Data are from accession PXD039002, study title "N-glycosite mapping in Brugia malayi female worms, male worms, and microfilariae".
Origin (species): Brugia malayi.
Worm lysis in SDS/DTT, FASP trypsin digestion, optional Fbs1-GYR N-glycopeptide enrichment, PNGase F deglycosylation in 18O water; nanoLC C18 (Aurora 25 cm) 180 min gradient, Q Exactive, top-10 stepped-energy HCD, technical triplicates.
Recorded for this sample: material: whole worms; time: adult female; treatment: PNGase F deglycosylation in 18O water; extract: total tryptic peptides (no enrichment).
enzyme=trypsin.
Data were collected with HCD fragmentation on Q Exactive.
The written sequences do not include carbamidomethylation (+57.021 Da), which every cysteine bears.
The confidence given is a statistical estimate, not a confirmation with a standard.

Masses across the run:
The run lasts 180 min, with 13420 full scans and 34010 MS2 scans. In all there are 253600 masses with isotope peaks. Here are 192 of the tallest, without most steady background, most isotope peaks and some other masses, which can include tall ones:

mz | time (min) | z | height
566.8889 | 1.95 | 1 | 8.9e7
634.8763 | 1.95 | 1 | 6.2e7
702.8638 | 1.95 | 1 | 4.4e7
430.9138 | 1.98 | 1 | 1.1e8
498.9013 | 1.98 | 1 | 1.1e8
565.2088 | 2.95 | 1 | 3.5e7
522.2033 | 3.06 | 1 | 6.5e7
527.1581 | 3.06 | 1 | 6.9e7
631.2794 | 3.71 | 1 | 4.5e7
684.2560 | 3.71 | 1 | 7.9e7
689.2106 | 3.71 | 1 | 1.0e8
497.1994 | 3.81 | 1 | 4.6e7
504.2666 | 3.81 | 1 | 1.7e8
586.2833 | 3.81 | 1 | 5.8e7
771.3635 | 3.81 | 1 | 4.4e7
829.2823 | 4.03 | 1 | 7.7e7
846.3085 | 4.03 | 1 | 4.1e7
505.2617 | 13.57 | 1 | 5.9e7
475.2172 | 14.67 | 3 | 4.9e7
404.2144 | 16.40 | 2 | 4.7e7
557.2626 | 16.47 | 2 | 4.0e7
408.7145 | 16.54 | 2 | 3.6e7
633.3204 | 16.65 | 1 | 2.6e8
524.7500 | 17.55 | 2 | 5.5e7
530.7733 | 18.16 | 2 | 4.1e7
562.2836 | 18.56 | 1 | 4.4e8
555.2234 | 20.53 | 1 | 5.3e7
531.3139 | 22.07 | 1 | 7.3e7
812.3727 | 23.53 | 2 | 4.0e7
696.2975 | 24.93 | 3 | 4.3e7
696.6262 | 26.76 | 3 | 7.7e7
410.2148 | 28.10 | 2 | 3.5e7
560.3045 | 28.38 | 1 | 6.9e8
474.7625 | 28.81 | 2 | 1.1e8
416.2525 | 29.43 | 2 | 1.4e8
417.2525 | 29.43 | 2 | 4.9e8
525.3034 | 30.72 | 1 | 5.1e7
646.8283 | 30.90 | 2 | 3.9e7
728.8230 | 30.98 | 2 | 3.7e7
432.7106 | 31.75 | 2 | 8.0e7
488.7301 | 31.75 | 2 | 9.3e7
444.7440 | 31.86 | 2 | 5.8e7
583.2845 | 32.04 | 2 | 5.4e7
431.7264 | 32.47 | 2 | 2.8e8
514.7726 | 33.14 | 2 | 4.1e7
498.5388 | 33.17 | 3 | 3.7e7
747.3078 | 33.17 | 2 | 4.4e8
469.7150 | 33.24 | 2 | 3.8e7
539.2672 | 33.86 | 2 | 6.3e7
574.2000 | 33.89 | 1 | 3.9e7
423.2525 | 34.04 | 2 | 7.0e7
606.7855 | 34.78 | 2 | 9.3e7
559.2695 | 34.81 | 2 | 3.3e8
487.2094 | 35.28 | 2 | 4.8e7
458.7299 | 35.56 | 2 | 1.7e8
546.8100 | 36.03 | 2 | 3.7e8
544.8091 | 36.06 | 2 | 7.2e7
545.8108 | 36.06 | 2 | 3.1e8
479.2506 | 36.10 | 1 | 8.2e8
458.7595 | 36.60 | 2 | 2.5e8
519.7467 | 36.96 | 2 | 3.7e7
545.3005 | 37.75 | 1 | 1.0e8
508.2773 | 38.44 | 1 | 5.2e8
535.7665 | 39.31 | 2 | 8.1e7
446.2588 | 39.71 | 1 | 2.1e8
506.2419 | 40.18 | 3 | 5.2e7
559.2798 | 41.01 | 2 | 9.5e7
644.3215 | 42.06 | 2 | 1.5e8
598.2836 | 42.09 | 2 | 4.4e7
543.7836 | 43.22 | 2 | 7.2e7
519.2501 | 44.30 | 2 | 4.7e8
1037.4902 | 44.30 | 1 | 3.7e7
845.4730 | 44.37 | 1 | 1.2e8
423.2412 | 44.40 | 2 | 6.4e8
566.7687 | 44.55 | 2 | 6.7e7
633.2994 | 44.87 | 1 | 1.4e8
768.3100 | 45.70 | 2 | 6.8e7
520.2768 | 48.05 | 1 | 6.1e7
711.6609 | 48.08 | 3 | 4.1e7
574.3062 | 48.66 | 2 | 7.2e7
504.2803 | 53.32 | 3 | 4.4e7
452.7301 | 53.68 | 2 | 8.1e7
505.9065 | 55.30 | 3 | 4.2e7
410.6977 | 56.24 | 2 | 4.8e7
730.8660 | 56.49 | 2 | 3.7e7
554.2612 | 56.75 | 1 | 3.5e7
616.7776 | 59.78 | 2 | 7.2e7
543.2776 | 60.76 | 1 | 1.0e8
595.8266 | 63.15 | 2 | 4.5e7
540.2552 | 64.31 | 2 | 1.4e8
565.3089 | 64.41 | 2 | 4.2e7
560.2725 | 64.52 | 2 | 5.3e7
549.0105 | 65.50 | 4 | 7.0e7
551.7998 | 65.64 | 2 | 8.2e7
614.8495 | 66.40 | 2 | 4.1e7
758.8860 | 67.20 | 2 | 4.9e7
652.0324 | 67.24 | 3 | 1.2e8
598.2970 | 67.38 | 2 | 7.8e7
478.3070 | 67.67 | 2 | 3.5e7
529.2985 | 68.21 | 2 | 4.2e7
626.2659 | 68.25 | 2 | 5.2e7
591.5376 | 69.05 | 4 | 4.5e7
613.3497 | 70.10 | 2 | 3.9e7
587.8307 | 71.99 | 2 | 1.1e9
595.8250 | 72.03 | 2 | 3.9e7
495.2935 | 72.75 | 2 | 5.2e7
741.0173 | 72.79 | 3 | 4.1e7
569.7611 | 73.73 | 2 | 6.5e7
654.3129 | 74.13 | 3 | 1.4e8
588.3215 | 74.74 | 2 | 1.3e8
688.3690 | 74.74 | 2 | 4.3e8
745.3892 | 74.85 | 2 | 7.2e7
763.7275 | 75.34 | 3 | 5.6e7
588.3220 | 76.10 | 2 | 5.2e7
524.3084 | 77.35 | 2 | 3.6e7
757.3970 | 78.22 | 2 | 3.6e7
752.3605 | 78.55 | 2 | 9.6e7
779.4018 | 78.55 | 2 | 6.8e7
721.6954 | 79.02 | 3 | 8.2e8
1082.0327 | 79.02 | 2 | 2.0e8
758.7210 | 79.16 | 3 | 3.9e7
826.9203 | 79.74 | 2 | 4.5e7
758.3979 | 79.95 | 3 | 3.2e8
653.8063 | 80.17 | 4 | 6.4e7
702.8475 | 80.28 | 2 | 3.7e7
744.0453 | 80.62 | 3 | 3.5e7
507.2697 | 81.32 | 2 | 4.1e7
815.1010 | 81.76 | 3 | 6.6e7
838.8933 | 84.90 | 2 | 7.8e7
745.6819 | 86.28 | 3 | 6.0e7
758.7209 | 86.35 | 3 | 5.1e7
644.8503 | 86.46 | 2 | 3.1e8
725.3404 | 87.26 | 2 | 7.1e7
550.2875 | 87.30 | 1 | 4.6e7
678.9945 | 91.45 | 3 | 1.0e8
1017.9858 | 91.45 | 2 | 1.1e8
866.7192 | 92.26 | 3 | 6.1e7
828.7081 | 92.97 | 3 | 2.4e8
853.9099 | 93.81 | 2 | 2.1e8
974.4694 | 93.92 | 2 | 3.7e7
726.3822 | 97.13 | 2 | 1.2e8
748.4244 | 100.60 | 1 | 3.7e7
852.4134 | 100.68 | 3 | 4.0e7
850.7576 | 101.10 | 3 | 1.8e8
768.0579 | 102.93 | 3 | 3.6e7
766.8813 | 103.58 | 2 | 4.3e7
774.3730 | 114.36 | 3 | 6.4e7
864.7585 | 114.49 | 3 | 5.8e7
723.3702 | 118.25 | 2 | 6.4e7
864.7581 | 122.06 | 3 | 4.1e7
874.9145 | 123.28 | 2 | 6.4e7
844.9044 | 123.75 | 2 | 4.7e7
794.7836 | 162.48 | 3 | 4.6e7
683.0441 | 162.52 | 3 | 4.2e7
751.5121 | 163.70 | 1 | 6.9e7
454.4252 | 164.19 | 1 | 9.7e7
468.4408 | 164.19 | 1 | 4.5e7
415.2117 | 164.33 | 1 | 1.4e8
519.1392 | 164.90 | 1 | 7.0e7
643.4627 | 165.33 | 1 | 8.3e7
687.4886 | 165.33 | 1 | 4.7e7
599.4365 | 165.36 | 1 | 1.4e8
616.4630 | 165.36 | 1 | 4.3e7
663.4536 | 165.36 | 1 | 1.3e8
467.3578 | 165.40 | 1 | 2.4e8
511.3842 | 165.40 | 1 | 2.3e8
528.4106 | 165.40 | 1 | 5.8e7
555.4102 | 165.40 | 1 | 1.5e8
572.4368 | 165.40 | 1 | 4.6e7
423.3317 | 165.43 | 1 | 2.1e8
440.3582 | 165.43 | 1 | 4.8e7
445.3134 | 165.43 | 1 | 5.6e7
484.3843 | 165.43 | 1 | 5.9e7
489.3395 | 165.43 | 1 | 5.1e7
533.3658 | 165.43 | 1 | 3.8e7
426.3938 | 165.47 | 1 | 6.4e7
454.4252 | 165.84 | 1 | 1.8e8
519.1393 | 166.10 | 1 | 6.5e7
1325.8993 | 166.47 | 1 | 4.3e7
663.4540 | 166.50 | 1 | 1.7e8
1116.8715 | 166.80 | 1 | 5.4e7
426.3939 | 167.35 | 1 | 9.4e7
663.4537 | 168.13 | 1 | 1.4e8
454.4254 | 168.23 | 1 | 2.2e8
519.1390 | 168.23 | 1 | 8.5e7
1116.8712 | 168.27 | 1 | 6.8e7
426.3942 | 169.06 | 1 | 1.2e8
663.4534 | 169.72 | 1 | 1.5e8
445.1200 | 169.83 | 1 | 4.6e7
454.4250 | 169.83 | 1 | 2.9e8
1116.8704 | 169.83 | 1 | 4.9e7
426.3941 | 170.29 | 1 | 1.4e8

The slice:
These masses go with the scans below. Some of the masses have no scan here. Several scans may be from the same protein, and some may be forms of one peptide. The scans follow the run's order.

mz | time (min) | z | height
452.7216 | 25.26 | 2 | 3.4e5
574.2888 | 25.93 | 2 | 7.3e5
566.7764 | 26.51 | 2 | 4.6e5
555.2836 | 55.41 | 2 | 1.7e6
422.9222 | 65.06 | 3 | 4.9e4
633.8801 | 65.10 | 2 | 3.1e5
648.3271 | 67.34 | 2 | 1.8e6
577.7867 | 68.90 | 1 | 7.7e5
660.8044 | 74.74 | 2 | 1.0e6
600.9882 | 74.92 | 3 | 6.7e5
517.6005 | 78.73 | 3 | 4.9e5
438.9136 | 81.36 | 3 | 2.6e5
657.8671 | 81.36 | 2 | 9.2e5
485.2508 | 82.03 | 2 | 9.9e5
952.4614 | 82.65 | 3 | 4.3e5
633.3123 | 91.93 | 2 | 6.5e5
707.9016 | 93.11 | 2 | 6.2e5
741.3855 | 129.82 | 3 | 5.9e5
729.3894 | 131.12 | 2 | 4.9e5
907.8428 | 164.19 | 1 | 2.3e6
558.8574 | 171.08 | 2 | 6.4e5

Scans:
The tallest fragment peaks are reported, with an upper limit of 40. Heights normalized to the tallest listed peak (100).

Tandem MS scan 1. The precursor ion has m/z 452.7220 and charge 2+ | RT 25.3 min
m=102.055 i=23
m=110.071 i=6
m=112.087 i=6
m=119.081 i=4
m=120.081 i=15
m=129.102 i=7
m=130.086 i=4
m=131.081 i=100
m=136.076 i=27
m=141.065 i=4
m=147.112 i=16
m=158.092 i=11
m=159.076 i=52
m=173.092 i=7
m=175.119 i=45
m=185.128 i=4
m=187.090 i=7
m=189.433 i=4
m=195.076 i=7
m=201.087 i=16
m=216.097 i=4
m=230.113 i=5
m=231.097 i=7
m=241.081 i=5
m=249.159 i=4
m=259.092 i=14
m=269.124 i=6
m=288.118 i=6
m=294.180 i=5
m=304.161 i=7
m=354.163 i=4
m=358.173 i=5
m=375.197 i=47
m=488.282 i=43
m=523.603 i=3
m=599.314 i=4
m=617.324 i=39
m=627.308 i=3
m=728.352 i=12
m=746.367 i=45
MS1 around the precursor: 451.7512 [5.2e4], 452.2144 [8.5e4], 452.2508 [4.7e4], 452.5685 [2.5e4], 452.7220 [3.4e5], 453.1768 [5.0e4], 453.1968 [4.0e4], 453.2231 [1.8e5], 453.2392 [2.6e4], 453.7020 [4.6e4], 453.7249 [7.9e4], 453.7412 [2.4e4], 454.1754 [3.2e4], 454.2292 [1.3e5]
Assigned peaks: 175.119 [y1 +R], 304.161 [y2 +E], 375.197 [y3 +A], 488.282 [y4 +L], 617.324 [y5 +E], 746.367 [y6 +E], 159.076 [b2 +SA], 288.118 [b3 +E], 158.092 [y1-NH3], 358.173 [y3-NH3], 599.314 [y5-H2O], 728.352 [y6-H2O], 141.065 [b2-H2O], 131.081 [a2], 173.092 [int AE-CO], 185.128 [int LA], 201.087 [int AE], 231.097 [int EE-CO], 241.081 [int EE-H2O], 259.092 [int EE], 102.055 [immonium E], 112.087 [immonium R-NH3]
ID: SAEELAER (confidence 0.99)
From: Nucleolar protein 16 (Bm4225, A0A4E9EY58)

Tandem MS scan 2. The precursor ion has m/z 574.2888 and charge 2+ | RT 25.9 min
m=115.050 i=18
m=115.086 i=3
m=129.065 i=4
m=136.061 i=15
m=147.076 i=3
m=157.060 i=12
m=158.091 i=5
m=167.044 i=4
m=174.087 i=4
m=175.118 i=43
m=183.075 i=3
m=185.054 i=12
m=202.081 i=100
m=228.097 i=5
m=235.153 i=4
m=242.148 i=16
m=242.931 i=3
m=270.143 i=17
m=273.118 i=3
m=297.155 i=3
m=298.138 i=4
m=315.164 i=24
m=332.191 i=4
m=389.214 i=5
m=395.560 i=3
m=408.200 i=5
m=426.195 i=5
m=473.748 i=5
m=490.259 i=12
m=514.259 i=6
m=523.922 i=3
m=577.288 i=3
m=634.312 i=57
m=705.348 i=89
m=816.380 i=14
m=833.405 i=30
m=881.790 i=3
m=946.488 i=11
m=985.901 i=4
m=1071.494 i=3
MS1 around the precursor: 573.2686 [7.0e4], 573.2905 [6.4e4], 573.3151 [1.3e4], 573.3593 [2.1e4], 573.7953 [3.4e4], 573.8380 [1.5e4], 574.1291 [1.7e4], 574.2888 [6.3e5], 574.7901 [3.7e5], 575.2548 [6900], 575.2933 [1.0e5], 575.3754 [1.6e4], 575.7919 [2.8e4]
Assigned peaks: 175.118 [y1 +R], 389.214 [y3 +VD], 490.259 [y4 +T], 577.288 [y5 +S], 634.312 [y6 +G], 705.348 [y7 +A], 833.405 [y8 +Q], 946.488 [y9 +L], 473.748 [y9++], 202.081 [b2 +SN], 315.164 [b3 +L], 514.259 [b5 +QA], 158.091 [y1-NH3], 273.118 [y2-NH3], 816.380 [y8-NH3], 408.200 [y8-H2O++], 185.054 [b2-NH3], 297.155 [b3-H2O], 298.138 [b3-NH3], 426.195 [b4-NH3], 174.087 [a2], 129.065 [int AG], 242.148 [int LQ]
ID: SNLQAGSTVDR (confidence 0.99)
From: Proteasomal ubiquitin receptor ADRM1 homolog (Bma-rpn-13, A0A4E9F6B4)

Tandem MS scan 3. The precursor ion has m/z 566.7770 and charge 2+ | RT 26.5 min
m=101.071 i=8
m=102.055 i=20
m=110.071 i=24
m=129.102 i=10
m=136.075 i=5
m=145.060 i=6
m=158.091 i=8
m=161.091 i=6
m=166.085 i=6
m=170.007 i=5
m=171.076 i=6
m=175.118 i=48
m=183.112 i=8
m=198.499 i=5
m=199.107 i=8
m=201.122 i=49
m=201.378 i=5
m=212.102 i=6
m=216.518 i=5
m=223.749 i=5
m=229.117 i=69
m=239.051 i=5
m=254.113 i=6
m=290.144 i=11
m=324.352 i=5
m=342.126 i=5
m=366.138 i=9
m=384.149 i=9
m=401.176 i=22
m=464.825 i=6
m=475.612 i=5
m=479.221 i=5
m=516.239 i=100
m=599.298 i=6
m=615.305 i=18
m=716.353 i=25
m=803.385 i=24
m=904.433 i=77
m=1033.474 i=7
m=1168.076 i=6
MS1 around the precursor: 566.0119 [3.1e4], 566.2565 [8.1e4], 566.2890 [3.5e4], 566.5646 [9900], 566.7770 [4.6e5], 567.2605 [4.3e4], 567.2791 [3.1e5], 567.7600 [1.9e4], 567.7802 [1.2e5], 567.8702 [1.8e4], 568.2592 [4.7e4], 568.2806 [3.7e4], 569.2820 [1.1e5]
Assigned peaks: 175.118 [y1 +R], 290.144 [y2 +D], 516.239 [y4 +PE], 615.305 [y5 +V], 716.353 [y6 +T], 803.385 [y7 +S], 904.433 [y8 +T], 1033.474 [y9 +E], 229.117 [b2 +VE], 158.091 [y1-NH3], 401.176 [y3-H2O], 599.298 [b6-H2O], 201.122 [a2], 342.126 [int PED], 102.055 [immonium E]
ID: VETSTVPEDR (confidence 0.99)
From: Uso1 / p115 like vesicle tethering protein, head region containing protein (Bma-uso-1, A0A4E9EVL9)

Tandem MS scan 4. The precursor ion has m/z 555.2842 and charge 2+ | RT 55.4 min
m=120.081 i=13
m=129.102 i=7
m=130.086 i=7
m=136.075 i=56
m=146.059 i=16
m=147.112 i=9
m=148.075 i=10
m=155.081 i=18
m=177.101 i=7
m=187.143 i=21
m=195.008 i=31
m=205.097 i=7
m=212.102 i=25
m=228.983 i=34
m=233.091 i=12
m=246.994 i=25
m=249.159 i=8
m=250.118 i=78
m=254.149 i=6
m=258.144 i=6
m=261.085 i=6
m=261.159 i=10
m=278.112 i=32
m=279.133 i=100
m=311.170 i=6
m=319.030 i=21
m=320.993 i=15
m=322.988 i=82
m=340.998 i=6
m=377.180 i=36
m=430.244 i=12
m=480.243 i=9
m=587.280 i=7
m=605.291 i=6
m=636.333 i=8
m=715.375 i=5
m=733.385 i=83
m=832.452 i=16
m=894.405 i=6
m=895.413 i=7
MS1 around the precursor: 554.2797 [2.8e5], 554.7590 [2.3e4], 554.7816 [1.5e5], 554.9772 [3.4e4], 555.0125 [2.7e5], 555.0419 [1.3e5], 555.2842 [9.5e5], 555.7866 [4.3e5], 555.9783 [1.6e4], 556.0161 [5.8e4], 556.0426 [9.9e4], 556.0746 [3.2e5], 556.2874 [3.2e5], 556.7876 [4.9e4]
Assigned peaks: 147.112 [y1 +K], 480.243 [y4 +GFE], 636.333 [y6 +GV], 733.385 [y7 +P], 832.452 [y8 +V], 278.112 [b2 +NY], 377.180 [b3 +V], 129.102 [y1-H2O], 130.086 [y1-NH3], 258.144 [y2-H2O], 715.375 [y7-H2O], 261.085 [b2-NH3], 250.118 [a2], 155.081 [int PG], 177.101 [int GF-CO], 205.097 [int GF], 254.149 [int VPG], 311.170 [int PGVG], 587.280 [int PGVGFE], 120.081 [immonium F], 136.075 [immonium Y]
ID: NYVPGVGFEK (confidence 0.99)
From: BMA-TAG-174 (Bma-tag-174, A0A0H5SFF6)

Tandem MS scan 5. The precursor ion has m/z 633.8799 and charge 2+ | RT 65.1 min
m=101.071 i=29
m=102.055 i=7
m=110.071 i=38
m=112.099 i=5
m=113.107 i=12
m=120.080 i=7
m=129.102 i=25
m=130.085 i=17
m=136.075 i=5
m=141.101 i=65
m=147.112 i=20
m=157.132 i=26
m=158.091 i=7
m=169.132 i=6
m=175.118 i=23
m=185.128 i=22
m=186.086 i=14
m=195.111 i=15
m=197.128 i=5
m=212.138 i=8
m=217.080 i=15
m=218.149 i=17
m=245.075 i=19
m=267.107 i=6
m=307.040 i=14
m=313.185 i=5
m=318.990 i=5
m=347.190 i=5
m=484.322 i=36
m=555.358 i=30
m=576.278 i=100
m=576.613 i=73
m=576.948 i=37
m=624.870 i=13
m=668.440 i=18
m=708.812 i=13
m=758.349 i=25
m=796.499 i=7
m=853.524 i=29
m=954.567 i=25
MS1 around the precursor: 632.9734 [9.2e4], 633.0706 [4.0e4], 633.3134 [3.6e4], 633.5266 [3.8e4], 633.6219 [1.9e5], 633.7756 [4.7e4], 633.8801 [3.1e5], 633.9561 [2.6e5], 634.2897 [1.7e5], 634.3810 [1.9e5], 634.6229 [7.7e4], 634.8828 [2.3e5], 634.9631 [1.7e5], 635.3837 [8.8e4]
Assigned peaks: 175.118 [y1 +R], 484.322 [y4 +PVL], 555.358 [y5 +A], 668.440 [y6 +L], 796.499 [y7 +Q], 853.524 [y8 +G], 954.567 [y9 +T], 185.128 [b2 +AL], 313.185 [b3 +Q], 158.091 [y1-NH3], 157.132 [a2], 624.870 [parent-H2O++], 101.071 [immonium Q]
ID: ALQTGQLAPVLR (confidence 0.99)
From: Proteasomal ubiquitin receptor ADRM1 homolog (Bma-rpn-13, A0A4E9F6B4)

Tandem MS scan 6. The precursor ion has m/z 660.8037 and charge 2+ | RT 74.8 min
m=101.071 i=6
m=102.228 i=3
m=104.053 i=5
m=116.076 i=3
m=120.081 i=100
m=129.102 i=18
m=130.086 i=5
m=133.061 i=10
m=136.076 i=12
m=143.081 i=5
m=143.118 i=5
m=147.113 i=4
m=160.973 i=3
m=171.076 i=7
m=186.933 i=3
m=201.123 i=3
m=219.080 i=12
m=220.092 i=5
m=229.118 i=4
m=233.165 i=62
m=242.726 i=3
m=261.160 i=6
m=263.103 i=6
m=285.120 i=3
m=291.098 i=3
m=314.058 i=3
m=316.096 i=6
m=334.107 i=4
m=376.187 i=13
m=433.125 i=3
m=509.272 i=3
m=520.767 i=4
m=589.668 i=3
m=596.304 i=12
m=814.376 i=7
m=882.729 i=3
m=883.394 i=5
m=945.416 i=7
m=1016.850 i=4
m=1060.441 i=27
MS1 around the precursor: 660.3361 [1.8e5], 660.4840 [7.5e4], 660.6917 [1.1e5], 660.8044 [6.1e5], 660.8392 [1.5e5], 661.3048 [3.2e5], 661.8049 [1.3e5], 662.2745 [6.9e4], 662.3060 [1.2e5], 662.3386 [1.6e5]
Assigned peaks: 147.113 [y1 +K], 509.272 [y4 +SQF], 596.304 [y5 +S], 814.376 [y7 +SM], 945.416 [y8 +M], 1060.441 [y9 +D], 261.160 [b2 +FI], 376.187 [b3 +D], 129.102 [y1-H2O], 130.086 [y1-NH3], 233.165 [a2], 201.123 [int ID-CO], 219.080 [int MS], 229.118 [int ID], 316.096 [int DMS-H2O], 334.107 [int DMS], 101.071 [immonium Q], 104.053 [immonium M], 120.081 [immonium F]
ID: FIDMSMSSQFK (confidence 0.85); else anything else (confidence 0.15)
From: Oligomycin sensitivity conferral protein (bma-atp-3, A0A0J9XNU5)

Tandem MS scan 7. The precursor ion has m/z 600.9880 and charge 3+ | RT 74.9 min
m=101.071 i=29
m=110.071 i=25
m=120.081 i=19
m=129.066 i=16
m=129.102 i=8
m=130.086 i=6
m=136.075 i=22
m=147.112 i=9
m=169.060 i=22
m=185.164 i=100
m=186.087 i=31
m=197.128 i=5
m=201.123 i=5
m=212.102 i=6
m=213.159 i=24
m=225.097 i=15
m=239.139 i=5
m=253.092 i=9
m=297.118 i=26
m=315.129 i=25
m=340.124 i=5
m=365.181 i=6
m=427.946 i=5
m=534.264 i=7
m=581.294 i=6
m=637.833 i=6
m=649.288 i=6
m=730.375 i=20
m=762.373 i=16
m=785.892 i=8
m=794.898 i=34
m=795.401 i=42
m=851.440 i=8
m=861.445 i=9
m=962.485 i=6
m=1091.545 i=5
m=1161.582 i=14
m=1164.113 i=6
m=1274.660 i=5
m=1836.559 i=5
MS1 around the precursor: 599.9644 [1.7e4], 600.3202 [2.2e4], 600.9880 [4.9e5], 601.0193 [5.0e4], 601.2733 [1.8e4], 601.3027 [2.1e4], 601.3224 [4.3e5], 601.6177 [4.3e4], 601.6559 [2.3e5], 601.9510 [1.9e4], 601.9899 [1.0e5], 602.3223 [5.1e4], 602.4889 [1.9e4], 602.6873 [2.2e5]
Assigned peaks: 147.112 [y1 +K], 534.264 [y4 +HSY], 649.288 [y5 +D], 762.373 [y6 +L], 861.445 [y7 +V], 962.485 [y8 +T], 1161.582 [y10 +AQ], 581.294 [y10++], 1274.660 [y11 +I], 637.833 [y11++], 730.375 [y13++ +GQ], 794.898 [y14++ +E], 851.440 [y15++ +L], 213.159 [b2 +VL], 129.102 [y1-H2O], 130.086 [y1-NH3], 785.892 [y14-H2O++], 185.164 [a2], 186.087 [int GQ], 201.123 [int TV], 225.097 [int HS], 253.092 [int DH], 297.118 [int EGQ-H2O], 315.129 [int EGQ], 340.124 [int DHS], 101.071 [immonium Q], 110.071 [immonium H], 136.075 [immonium Y], 795.401 [y14++ 13C]
ID: VLEGQIAQTVLDHSYK (confidence 0.99)
From: Uso1 / p115 like vesicle tethering protein, head region containing protein (Bma-uso-1, A0A4E9EVL9)

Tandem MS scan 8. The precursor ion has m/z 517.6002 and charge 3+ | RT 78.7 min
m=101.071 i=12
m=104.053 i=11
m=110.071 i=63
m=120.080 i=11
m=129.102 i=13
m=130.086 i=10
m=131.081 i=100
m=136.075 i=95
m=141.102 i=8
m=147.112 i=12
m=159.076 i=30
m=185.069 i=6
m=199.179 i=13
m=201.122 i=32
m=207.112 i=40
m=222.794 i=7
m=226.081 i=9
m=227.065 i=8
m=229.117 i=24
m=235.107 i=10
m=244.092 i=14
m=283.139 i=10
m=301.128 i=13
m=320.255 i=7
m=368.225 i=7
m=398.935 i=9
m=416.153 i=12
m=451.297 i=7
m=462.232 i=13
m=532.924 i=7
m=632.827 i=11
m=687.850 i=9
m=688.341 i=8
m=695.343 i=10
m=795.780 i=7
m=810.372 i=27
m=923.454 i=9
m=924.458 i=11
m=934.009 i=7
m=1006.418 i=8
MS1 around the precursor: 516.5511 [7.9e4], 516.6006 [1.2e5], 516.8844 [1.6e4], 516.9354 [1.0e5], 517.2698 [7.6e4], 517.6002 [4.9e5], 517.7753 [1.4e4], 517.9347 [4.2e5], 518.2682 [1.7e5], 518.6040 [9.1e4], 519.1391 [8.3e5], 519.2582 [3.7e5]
Assigned peaks: 147.112 [y1 +K], 695.343 [y5], 810.372 [y6 +D], 923.454 [y7 +L], 462.232 [y7++], 632.827 [y10++ +DLL], 159.076 [b2 +SA], 129.102 [y1-H2O], 130.086 [y1-NH3], 687.850 [y11-H2O++], 688.341 [y11-NH3++], 131.081 [a2], 201.122 [int DL-CO], 229.117 [int DL], 244.092 [int QD], 301.128 [int YH], 416.153 [int DYH], 101.071 [immonium Q], 110.071 [immonium H], 120.080 [immonium F], 136.075 [immonium Y], 924.458 [y7 13C]
ID: SAQDLLLDYHFTK (confidence 0.99)
From: Uso1 / p115 like vesicle tethering protein, head region containing protein (Bma-uso-1, A0A4E9EVL9)

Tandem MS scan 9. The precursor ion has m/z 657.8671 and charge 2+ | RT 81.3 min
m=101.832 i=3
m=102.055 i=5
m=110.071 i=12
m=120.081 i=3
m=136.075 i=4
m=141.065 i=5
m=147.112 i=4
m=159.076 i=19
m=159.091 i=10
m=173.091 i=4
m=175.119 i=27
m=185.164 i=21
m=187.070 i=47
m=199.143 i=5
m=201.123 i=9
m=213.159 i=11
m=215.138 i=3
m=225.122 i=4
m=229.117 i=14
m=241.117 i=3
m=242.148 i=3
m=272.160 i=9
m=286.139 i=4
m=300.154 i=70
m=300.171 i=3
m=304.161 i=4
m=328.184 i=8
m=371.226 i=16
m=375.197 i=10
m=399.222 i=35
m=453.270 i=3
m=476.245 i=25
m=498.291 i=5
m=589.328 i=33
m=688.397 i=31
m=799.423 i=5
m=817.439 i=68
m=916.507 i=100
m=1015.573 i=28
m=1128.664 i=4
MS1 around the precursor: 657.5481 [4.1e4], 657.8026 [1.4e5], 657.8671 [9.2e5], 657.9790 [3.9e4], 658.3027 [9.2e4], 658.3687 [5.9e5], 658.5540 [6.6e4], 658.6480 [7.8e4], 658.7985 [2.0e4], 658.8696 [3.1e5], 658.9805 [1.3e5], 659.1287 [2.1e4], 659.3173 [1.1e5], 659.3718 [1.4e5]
Assigned peaks: 175.119 [y1 +R], 304.161 [y2 +E], 375.197 [y3 +A], 476.245 [y4 +T], 589.328 [y5 +I], 688.397 [y6 +V], 817.439 [y7 +E], 916.507 [y8 +V], 1015.573 [y9 +V], 1128.664 [y10 +L], 187.070 [b2 +GE], 300.154 [b3 +L], 399.222 [b4 +V], 498.291 [b5 +V], 799.423 [y7-H2O], 159.076 [a2], 272.160 [a3], 371.226 [a4], 173.091 [int TA], 185.164 [int LV-CO], 199.143 [int VV], 201.123 [int VE-CO], 213.159 [int LV], 215.138 [int IT], 229.117 [int VE], 328.184 [int VVE], 102.055 [immonium E]
ID: GELVVEVITAER (confidence 0.99)
From: Oligomycin sensitivity conferral protein (bma-atp-3, A0A0J9XNU5)

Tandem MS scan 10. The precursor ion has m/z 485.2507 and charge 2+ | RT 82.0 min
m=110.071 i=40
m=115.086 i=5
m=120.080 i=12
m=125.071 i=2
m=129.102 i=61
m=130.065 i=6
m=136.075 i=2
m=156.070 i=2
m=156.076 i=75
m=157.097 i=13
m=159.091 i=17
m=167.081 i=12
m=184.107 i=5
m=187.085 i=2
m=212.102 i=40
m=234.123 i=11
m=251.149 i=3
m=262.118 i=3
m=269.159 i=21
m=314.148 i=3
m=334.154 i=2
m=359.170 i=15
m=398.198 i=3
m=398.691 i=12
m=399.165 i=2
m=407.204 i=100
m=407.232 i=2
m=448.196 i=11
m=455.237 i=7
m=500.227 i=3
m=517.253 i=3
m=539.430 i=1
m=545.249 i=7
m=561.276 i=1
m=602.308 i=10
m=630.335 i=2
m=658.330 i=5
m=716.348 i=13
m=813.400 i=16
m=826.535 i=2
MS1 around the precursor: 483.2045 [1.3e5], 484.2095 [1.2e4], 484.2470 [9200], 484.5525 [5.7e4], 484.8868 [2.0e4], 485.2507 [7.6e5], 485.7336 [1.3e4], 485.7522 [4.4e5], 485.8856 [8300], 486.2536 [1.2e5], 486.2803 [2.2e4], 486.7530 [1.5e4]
Assigned peaks: none
ID: unassigned

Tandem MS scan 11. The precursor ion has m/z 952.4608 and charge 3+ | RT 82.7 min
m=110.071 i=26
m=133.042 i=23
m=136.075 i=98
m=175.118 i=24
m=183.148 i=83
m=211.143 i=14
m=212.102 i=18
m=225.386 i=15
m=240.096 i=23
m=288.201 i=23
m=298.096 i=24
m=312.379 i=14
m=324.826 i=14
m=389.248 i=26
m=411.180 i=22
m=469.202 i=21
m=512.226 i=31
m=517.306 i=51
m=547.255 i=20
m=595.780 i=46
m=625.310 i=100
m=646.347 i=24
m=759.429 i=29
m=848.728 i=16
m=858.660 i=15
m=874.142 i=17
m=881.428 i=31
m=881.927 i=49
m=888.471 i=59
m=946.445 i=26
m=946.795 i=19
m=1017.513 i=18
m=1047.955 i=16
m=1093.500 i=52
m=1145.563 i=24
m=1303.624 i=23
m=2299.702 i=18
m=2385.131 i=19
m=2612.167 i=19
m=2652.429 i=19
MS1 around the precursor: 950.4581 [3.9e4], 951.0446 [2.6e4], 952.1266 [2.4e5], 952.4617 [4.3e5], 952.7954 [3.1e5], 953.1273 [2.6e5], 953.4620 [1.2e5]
Assigned peaks: 175.118 [y1 +R], 288.201 [y2 +L], 389.248 [y3 +T], 517.306 [y4 +Q], 646.347 [y5 +E], 759.429 [y6 +L], 888.471 [y7 +E], 1017.513 [y8 +E], 1145.563 [y9 +Q], 881.428 [y14++], 512.226 [b4], 625.310 [b5 +L], 1093.500 [b9], 547.255 [b9++], 595.780 [b10++ +P], 1303.624 [b11 +I], 946.445 [parent-NH3+++], 183.148 [int LP-CO], 211.143 [int LP], 212.102 [int PN], 298.096 [int CH], 411.180 [int CHL], 469.202 [int PNQE], 110.071 [immonium H], 133.042 [immonium C(cam)], 136.075 [immonium Y], 881.927 [y14++ 13C]
ID: LTCHLPNQEPIYNEQEELEQTLR selected as M+1 (confidence 0.98)
From: Proteasomal ubiquitin receptor ADRM1 homolog (Bma-rpn-13, A0A4E9F6B4)

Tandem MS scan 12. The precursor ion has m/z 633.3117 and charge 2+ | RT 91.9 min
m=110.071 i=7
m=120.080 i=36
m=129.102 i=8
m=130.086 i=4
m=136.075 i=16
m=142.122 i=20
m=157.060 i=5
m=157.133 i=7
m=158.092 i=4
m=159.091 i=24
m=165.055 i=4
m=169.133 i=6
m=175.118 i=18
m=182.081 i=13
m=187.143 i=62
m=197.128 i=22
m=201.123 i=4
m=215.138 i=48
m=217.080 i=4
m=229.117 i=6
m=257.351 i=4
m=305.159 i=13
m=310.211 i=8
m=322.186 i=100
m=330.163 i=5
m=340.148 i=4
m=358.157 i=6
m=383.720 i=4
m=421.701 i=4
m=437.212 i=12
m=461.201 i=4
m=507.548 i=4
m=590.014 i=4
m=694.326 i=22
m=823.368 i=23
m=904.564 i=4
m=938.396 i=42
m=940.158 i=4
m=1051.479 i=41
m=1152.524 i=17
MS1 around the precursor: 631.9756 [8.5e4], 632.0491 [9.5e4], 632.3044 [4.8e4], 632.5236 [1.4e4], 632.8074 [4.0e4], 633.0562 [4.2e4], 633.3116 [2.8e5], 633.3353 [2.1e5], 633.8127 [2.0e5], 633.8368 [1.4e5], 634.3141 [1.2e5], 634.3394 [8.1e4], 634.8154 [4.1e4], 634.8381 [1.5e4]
Assigned peaks: 175.118 [y1 +R], 322.186 [y2 +F], 437.212 [y3 +D], 694.326 [y5 +WA], 823.368 [y6 +E], 938.396 [y7 +D], 1051.479 [y8 +L], 1152.524 [y9 +T], 215.138 [b2 +IT], 158.092 [y1-NH3], 305.159 [y2-NH3], 197.128 [b2-H2O], 310.211 [b3-H2O], 187.143 [a2], 201.123 [int LD-CO], 229.117 [int LD], 330.163 [int TLD], 340.148 [int LDE-H2O], 358.157 [int LDE], 120.080 [immonium F], 159.091 [immonium W]
ID: ITLDEWADFR (confidence 0.99)
From: Bm2657 (Bm2657, A0A0H5S380)

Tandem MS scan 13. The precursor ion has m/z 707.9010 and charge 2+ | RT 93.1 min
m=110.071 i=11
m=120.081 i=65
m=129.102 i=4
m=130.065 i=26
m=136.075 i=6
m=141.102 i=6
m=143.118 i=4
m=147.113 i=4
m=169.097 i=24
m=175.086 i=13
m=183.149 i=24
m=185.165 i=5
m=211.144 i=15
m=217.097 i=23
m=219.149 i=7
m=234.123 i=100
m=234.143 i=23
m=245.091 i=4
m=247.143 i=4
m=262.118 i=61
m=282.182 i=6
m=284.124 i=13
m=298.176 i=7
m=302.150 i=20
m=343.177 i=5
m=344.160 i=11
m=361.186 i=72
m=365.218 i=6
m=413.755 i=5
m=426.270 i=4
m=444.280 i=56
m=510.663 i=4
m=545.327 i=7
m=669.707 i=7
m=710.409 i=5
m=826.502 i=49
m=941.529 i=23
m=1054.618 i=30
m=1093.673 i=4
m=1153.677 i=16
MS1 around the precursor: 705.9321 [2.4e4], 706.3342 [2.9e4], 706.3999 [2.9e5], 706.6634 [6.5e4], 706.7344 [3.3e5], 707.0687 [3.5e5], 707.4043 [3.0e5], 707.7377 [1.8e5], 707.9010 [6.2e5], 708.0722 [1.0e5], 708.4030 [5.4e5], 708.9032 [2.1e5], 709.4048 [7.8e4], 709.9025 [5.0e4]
Assigned peaks: 147.113 [y1 +K], 234.143 [y2 +S], 444.280 [y4 +PL], 545.327 [y5 +T], 826.502 [y8 +PAL], 413.755 [y8++], 941.529 [y9 +D], 1054.618 [y10 +L], 1153.677 [y11 +V], 262.118 [b2 +NF], 361.186 [b3 +V], 129.102 [y1-H2O], 426.270 [y4-H2O], 245.091 [b2-NH3], 343.177 [b3-H2O], 344.160 [b3-NH3], 234.123 [a2], 141.102 [int PA-CO], 169.097 [int PA], 183.149 [int PL-CO], 211.144 [int PL], 219.149 [int FV-CO], 247.143 [int FV], 282.182 [int PAL], 284.124 [int DPA], 298.176 [int PLS], 120.081 [immonium F]
ID: NFVLDPALTPLSK (confidence 0.99)
From: Oligomycin sensitivity conferral protein (bma-atp-3, A0A0J9XNU5)

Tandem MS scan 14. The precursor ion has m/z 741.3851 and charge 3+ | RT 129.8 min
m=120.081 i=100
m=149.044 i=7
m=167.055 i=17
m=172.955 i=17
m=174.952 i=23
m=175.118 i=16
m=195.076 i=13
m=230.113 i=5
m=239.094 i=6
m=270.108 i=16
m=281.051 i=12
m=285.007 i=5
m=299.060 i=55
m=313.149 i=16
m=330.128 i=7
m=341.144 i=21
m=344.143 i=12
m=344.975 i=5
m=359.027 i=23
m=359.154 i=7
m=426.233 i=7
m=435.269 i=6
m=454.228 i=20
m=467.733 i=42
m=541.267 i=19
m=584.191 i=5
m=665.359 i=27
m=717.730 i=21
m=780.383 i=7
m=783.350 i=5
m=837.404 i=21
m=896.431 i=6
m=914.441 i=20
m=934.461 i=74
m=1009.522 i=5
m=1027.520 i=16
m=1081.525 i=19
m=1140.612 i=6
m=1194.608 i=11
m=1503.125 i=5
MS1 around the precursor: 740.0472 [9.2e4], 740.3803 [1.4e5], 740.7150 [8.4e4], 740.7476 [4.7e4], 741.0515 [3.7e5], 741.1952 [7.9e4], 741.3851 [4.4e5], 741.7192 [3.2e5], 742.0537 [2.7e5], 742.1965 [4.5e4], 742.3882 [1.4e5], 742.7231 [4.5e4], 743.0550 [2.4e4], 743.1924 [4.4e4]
Assigned peaks: 175.118 [y1 +R], 435.269 [y3 +FL], 665.359 [y5 +TE], 780.383 [y6 +D], 837.404 [y7 +G], 934.461 [y8 +P], 467.733 [y8++], 1081.525 [y9 +F], 541.267 [y9++], 1194.608 [y10 +I], 359.154 [b4], 914.441 [b9], 1027.520 [b10 +I], 1140.612 [b11 +I], 270.108 [b3-H2O], 341.144 [b4-H2O], 454.228 [b5-H2O], 783.350 [b8-H2O], 896.431 [b9-H2O], 1009.522 [b10-H2O], 230.113 [int TGA], 330.128 [int VDD], 344.143 [int DDL], 120.081 [immonium F]
ID: ETGAIVDDLIIFPGDTEFLR selected as M+1 (confidence 0.99)
From: Proteasomal ubiquitin receptor ADRM1 homolog (Bma-rpn-13, A0A4E9F6B4)

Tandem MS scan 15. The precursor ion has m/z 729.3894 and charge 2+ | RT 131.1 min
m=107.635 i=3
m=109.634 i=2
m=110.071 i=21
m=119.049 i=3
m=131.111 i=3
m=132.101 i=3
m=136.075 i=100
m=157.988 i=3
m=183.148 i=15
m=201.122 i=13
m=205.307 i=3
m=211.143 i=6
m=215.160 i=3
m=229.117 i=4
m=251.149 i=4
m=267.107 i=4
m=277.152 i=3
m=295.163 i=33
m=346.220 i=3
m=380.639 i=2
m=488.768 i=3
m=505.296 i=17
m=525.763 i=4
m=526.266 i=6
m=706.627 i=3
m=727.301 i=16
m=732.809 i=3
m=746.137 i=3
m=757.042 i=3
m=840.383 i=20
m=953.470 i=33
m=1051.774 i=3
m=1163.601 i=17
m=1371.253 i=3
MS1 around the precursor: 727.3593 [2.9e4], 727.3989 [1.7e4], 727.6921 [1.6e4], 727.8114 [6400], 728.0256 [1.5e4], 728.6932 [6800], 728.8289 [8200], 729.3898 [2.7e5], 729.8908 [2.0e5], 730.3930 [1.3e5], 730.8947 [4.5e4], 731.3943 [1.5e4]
Assigned peaks: none
ID: none found

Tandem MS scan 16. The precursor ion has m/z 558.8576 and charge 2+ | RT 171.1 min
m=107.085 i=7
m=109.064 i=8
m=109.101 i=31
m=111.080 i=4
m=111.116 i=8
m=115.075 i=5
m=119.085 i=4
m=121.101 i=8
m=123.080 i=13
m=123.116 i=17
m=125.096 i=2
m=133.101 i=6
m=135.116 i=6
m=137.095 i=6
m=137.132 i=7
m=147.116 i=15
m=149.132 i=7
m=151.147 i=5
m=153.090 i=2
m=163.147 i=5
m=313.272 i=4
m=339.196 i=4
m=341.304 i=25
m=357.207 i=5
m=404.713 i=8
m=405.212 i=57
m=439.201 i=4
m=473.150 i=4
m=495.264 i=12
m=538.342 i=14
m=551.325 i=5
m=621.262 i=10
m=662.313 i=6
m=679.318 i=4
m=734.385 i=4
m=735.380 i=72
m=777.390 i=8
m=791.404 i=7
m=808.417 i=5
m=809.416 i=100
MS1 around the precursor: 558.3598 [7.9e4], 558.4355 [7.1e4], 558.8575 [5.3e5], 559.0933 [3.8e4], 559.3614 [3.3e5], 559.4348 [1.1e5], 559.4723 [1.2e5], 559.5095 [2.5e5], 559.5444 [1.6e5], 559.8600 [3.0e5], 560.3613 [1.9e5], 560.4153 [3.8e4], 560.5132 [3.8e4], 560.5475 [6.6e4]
Assigned peaks: none
ID: none found

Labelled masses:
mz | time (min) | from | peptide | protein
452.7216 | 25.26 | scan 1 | SAEELAER | Nucleolar protein 16 (A0A4E9EY58)
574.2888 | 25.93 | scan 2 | SNLQAGSTVDR | Bma-rpn-13
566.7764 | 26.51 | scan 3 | VETSTVPEDR | Bma-uso-1
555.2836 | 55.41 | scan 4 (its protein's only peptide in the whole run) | NYVPGVGFEK | Bma-tag-174 (rests on one peptide)
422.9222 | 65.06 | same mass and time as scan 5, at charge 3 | ALQTGQLAPVLR | Bma-rpn-13
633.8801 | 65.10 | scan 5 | ALQTGQLAPVLR | Bma-rpn-13
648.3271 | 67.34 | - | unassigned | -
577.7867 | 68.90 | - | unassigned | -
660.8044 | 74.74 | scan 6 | FIDMSMSSQFK | bma-atp-3
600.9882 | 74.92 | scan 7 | VLEGQIAQTVLDHSYK | Bma-uso-1
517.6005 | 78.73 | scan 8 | SAQDLLLDYHFTK | Bma-uso-1
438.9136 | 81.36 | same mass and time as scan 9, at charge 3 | GELVVEVITAER | bma-atp-3
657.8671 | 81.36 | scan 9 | GELVVEVITAER | bma-atp-3
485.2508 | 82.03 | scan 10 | unassigned | -
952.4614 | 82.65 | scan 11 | LTCHLPNQEPIYNEQEELEQTLR selected as M+1 | Bma-rpn-13
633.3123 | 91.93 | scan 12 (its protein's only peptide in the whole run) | ITLDEWADFR | Bm2657 (A0A0H5S380) (rests on one peptide)
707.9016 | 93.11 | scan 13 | NFVLDPALTPLSK | bma-atp-3
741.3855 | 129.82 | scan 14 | ETGAIVDDLIIFPGDTEFLR selected as M+1 | Bma-rpn-13
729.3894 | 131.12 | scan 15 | unassigned | -
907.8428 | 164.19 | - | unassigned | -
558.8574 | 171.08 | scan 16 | unassigned | -

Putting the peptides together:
- Scans 2, 5, 11 and 14: 4 peptides of Proteasomal ubiquitin receptor ADRM1 homolog (Bma-rpn-13, A0A4E9F6B4). These scans cover residues 26-36, 66-85, 292-314 and 328-339 of its 414 residues.
- Scans 3, 7 and 8: 3 peptides of Uso1 / p115 like vesicle tethering protein, head region containing protein (Bma-uso-1, A0A4E9EVL9). These scans cover residues 32-41, 616-628 and 806-821 of its 877 residues.
- Scans 6, 9 and 13: 3 peptides of Oligomycin sensitivity conferral protein (bma-atp-3, A0A0J9XNU5). These scans cover residues 72-84, 133-144 and 189-199 of its 209 residues.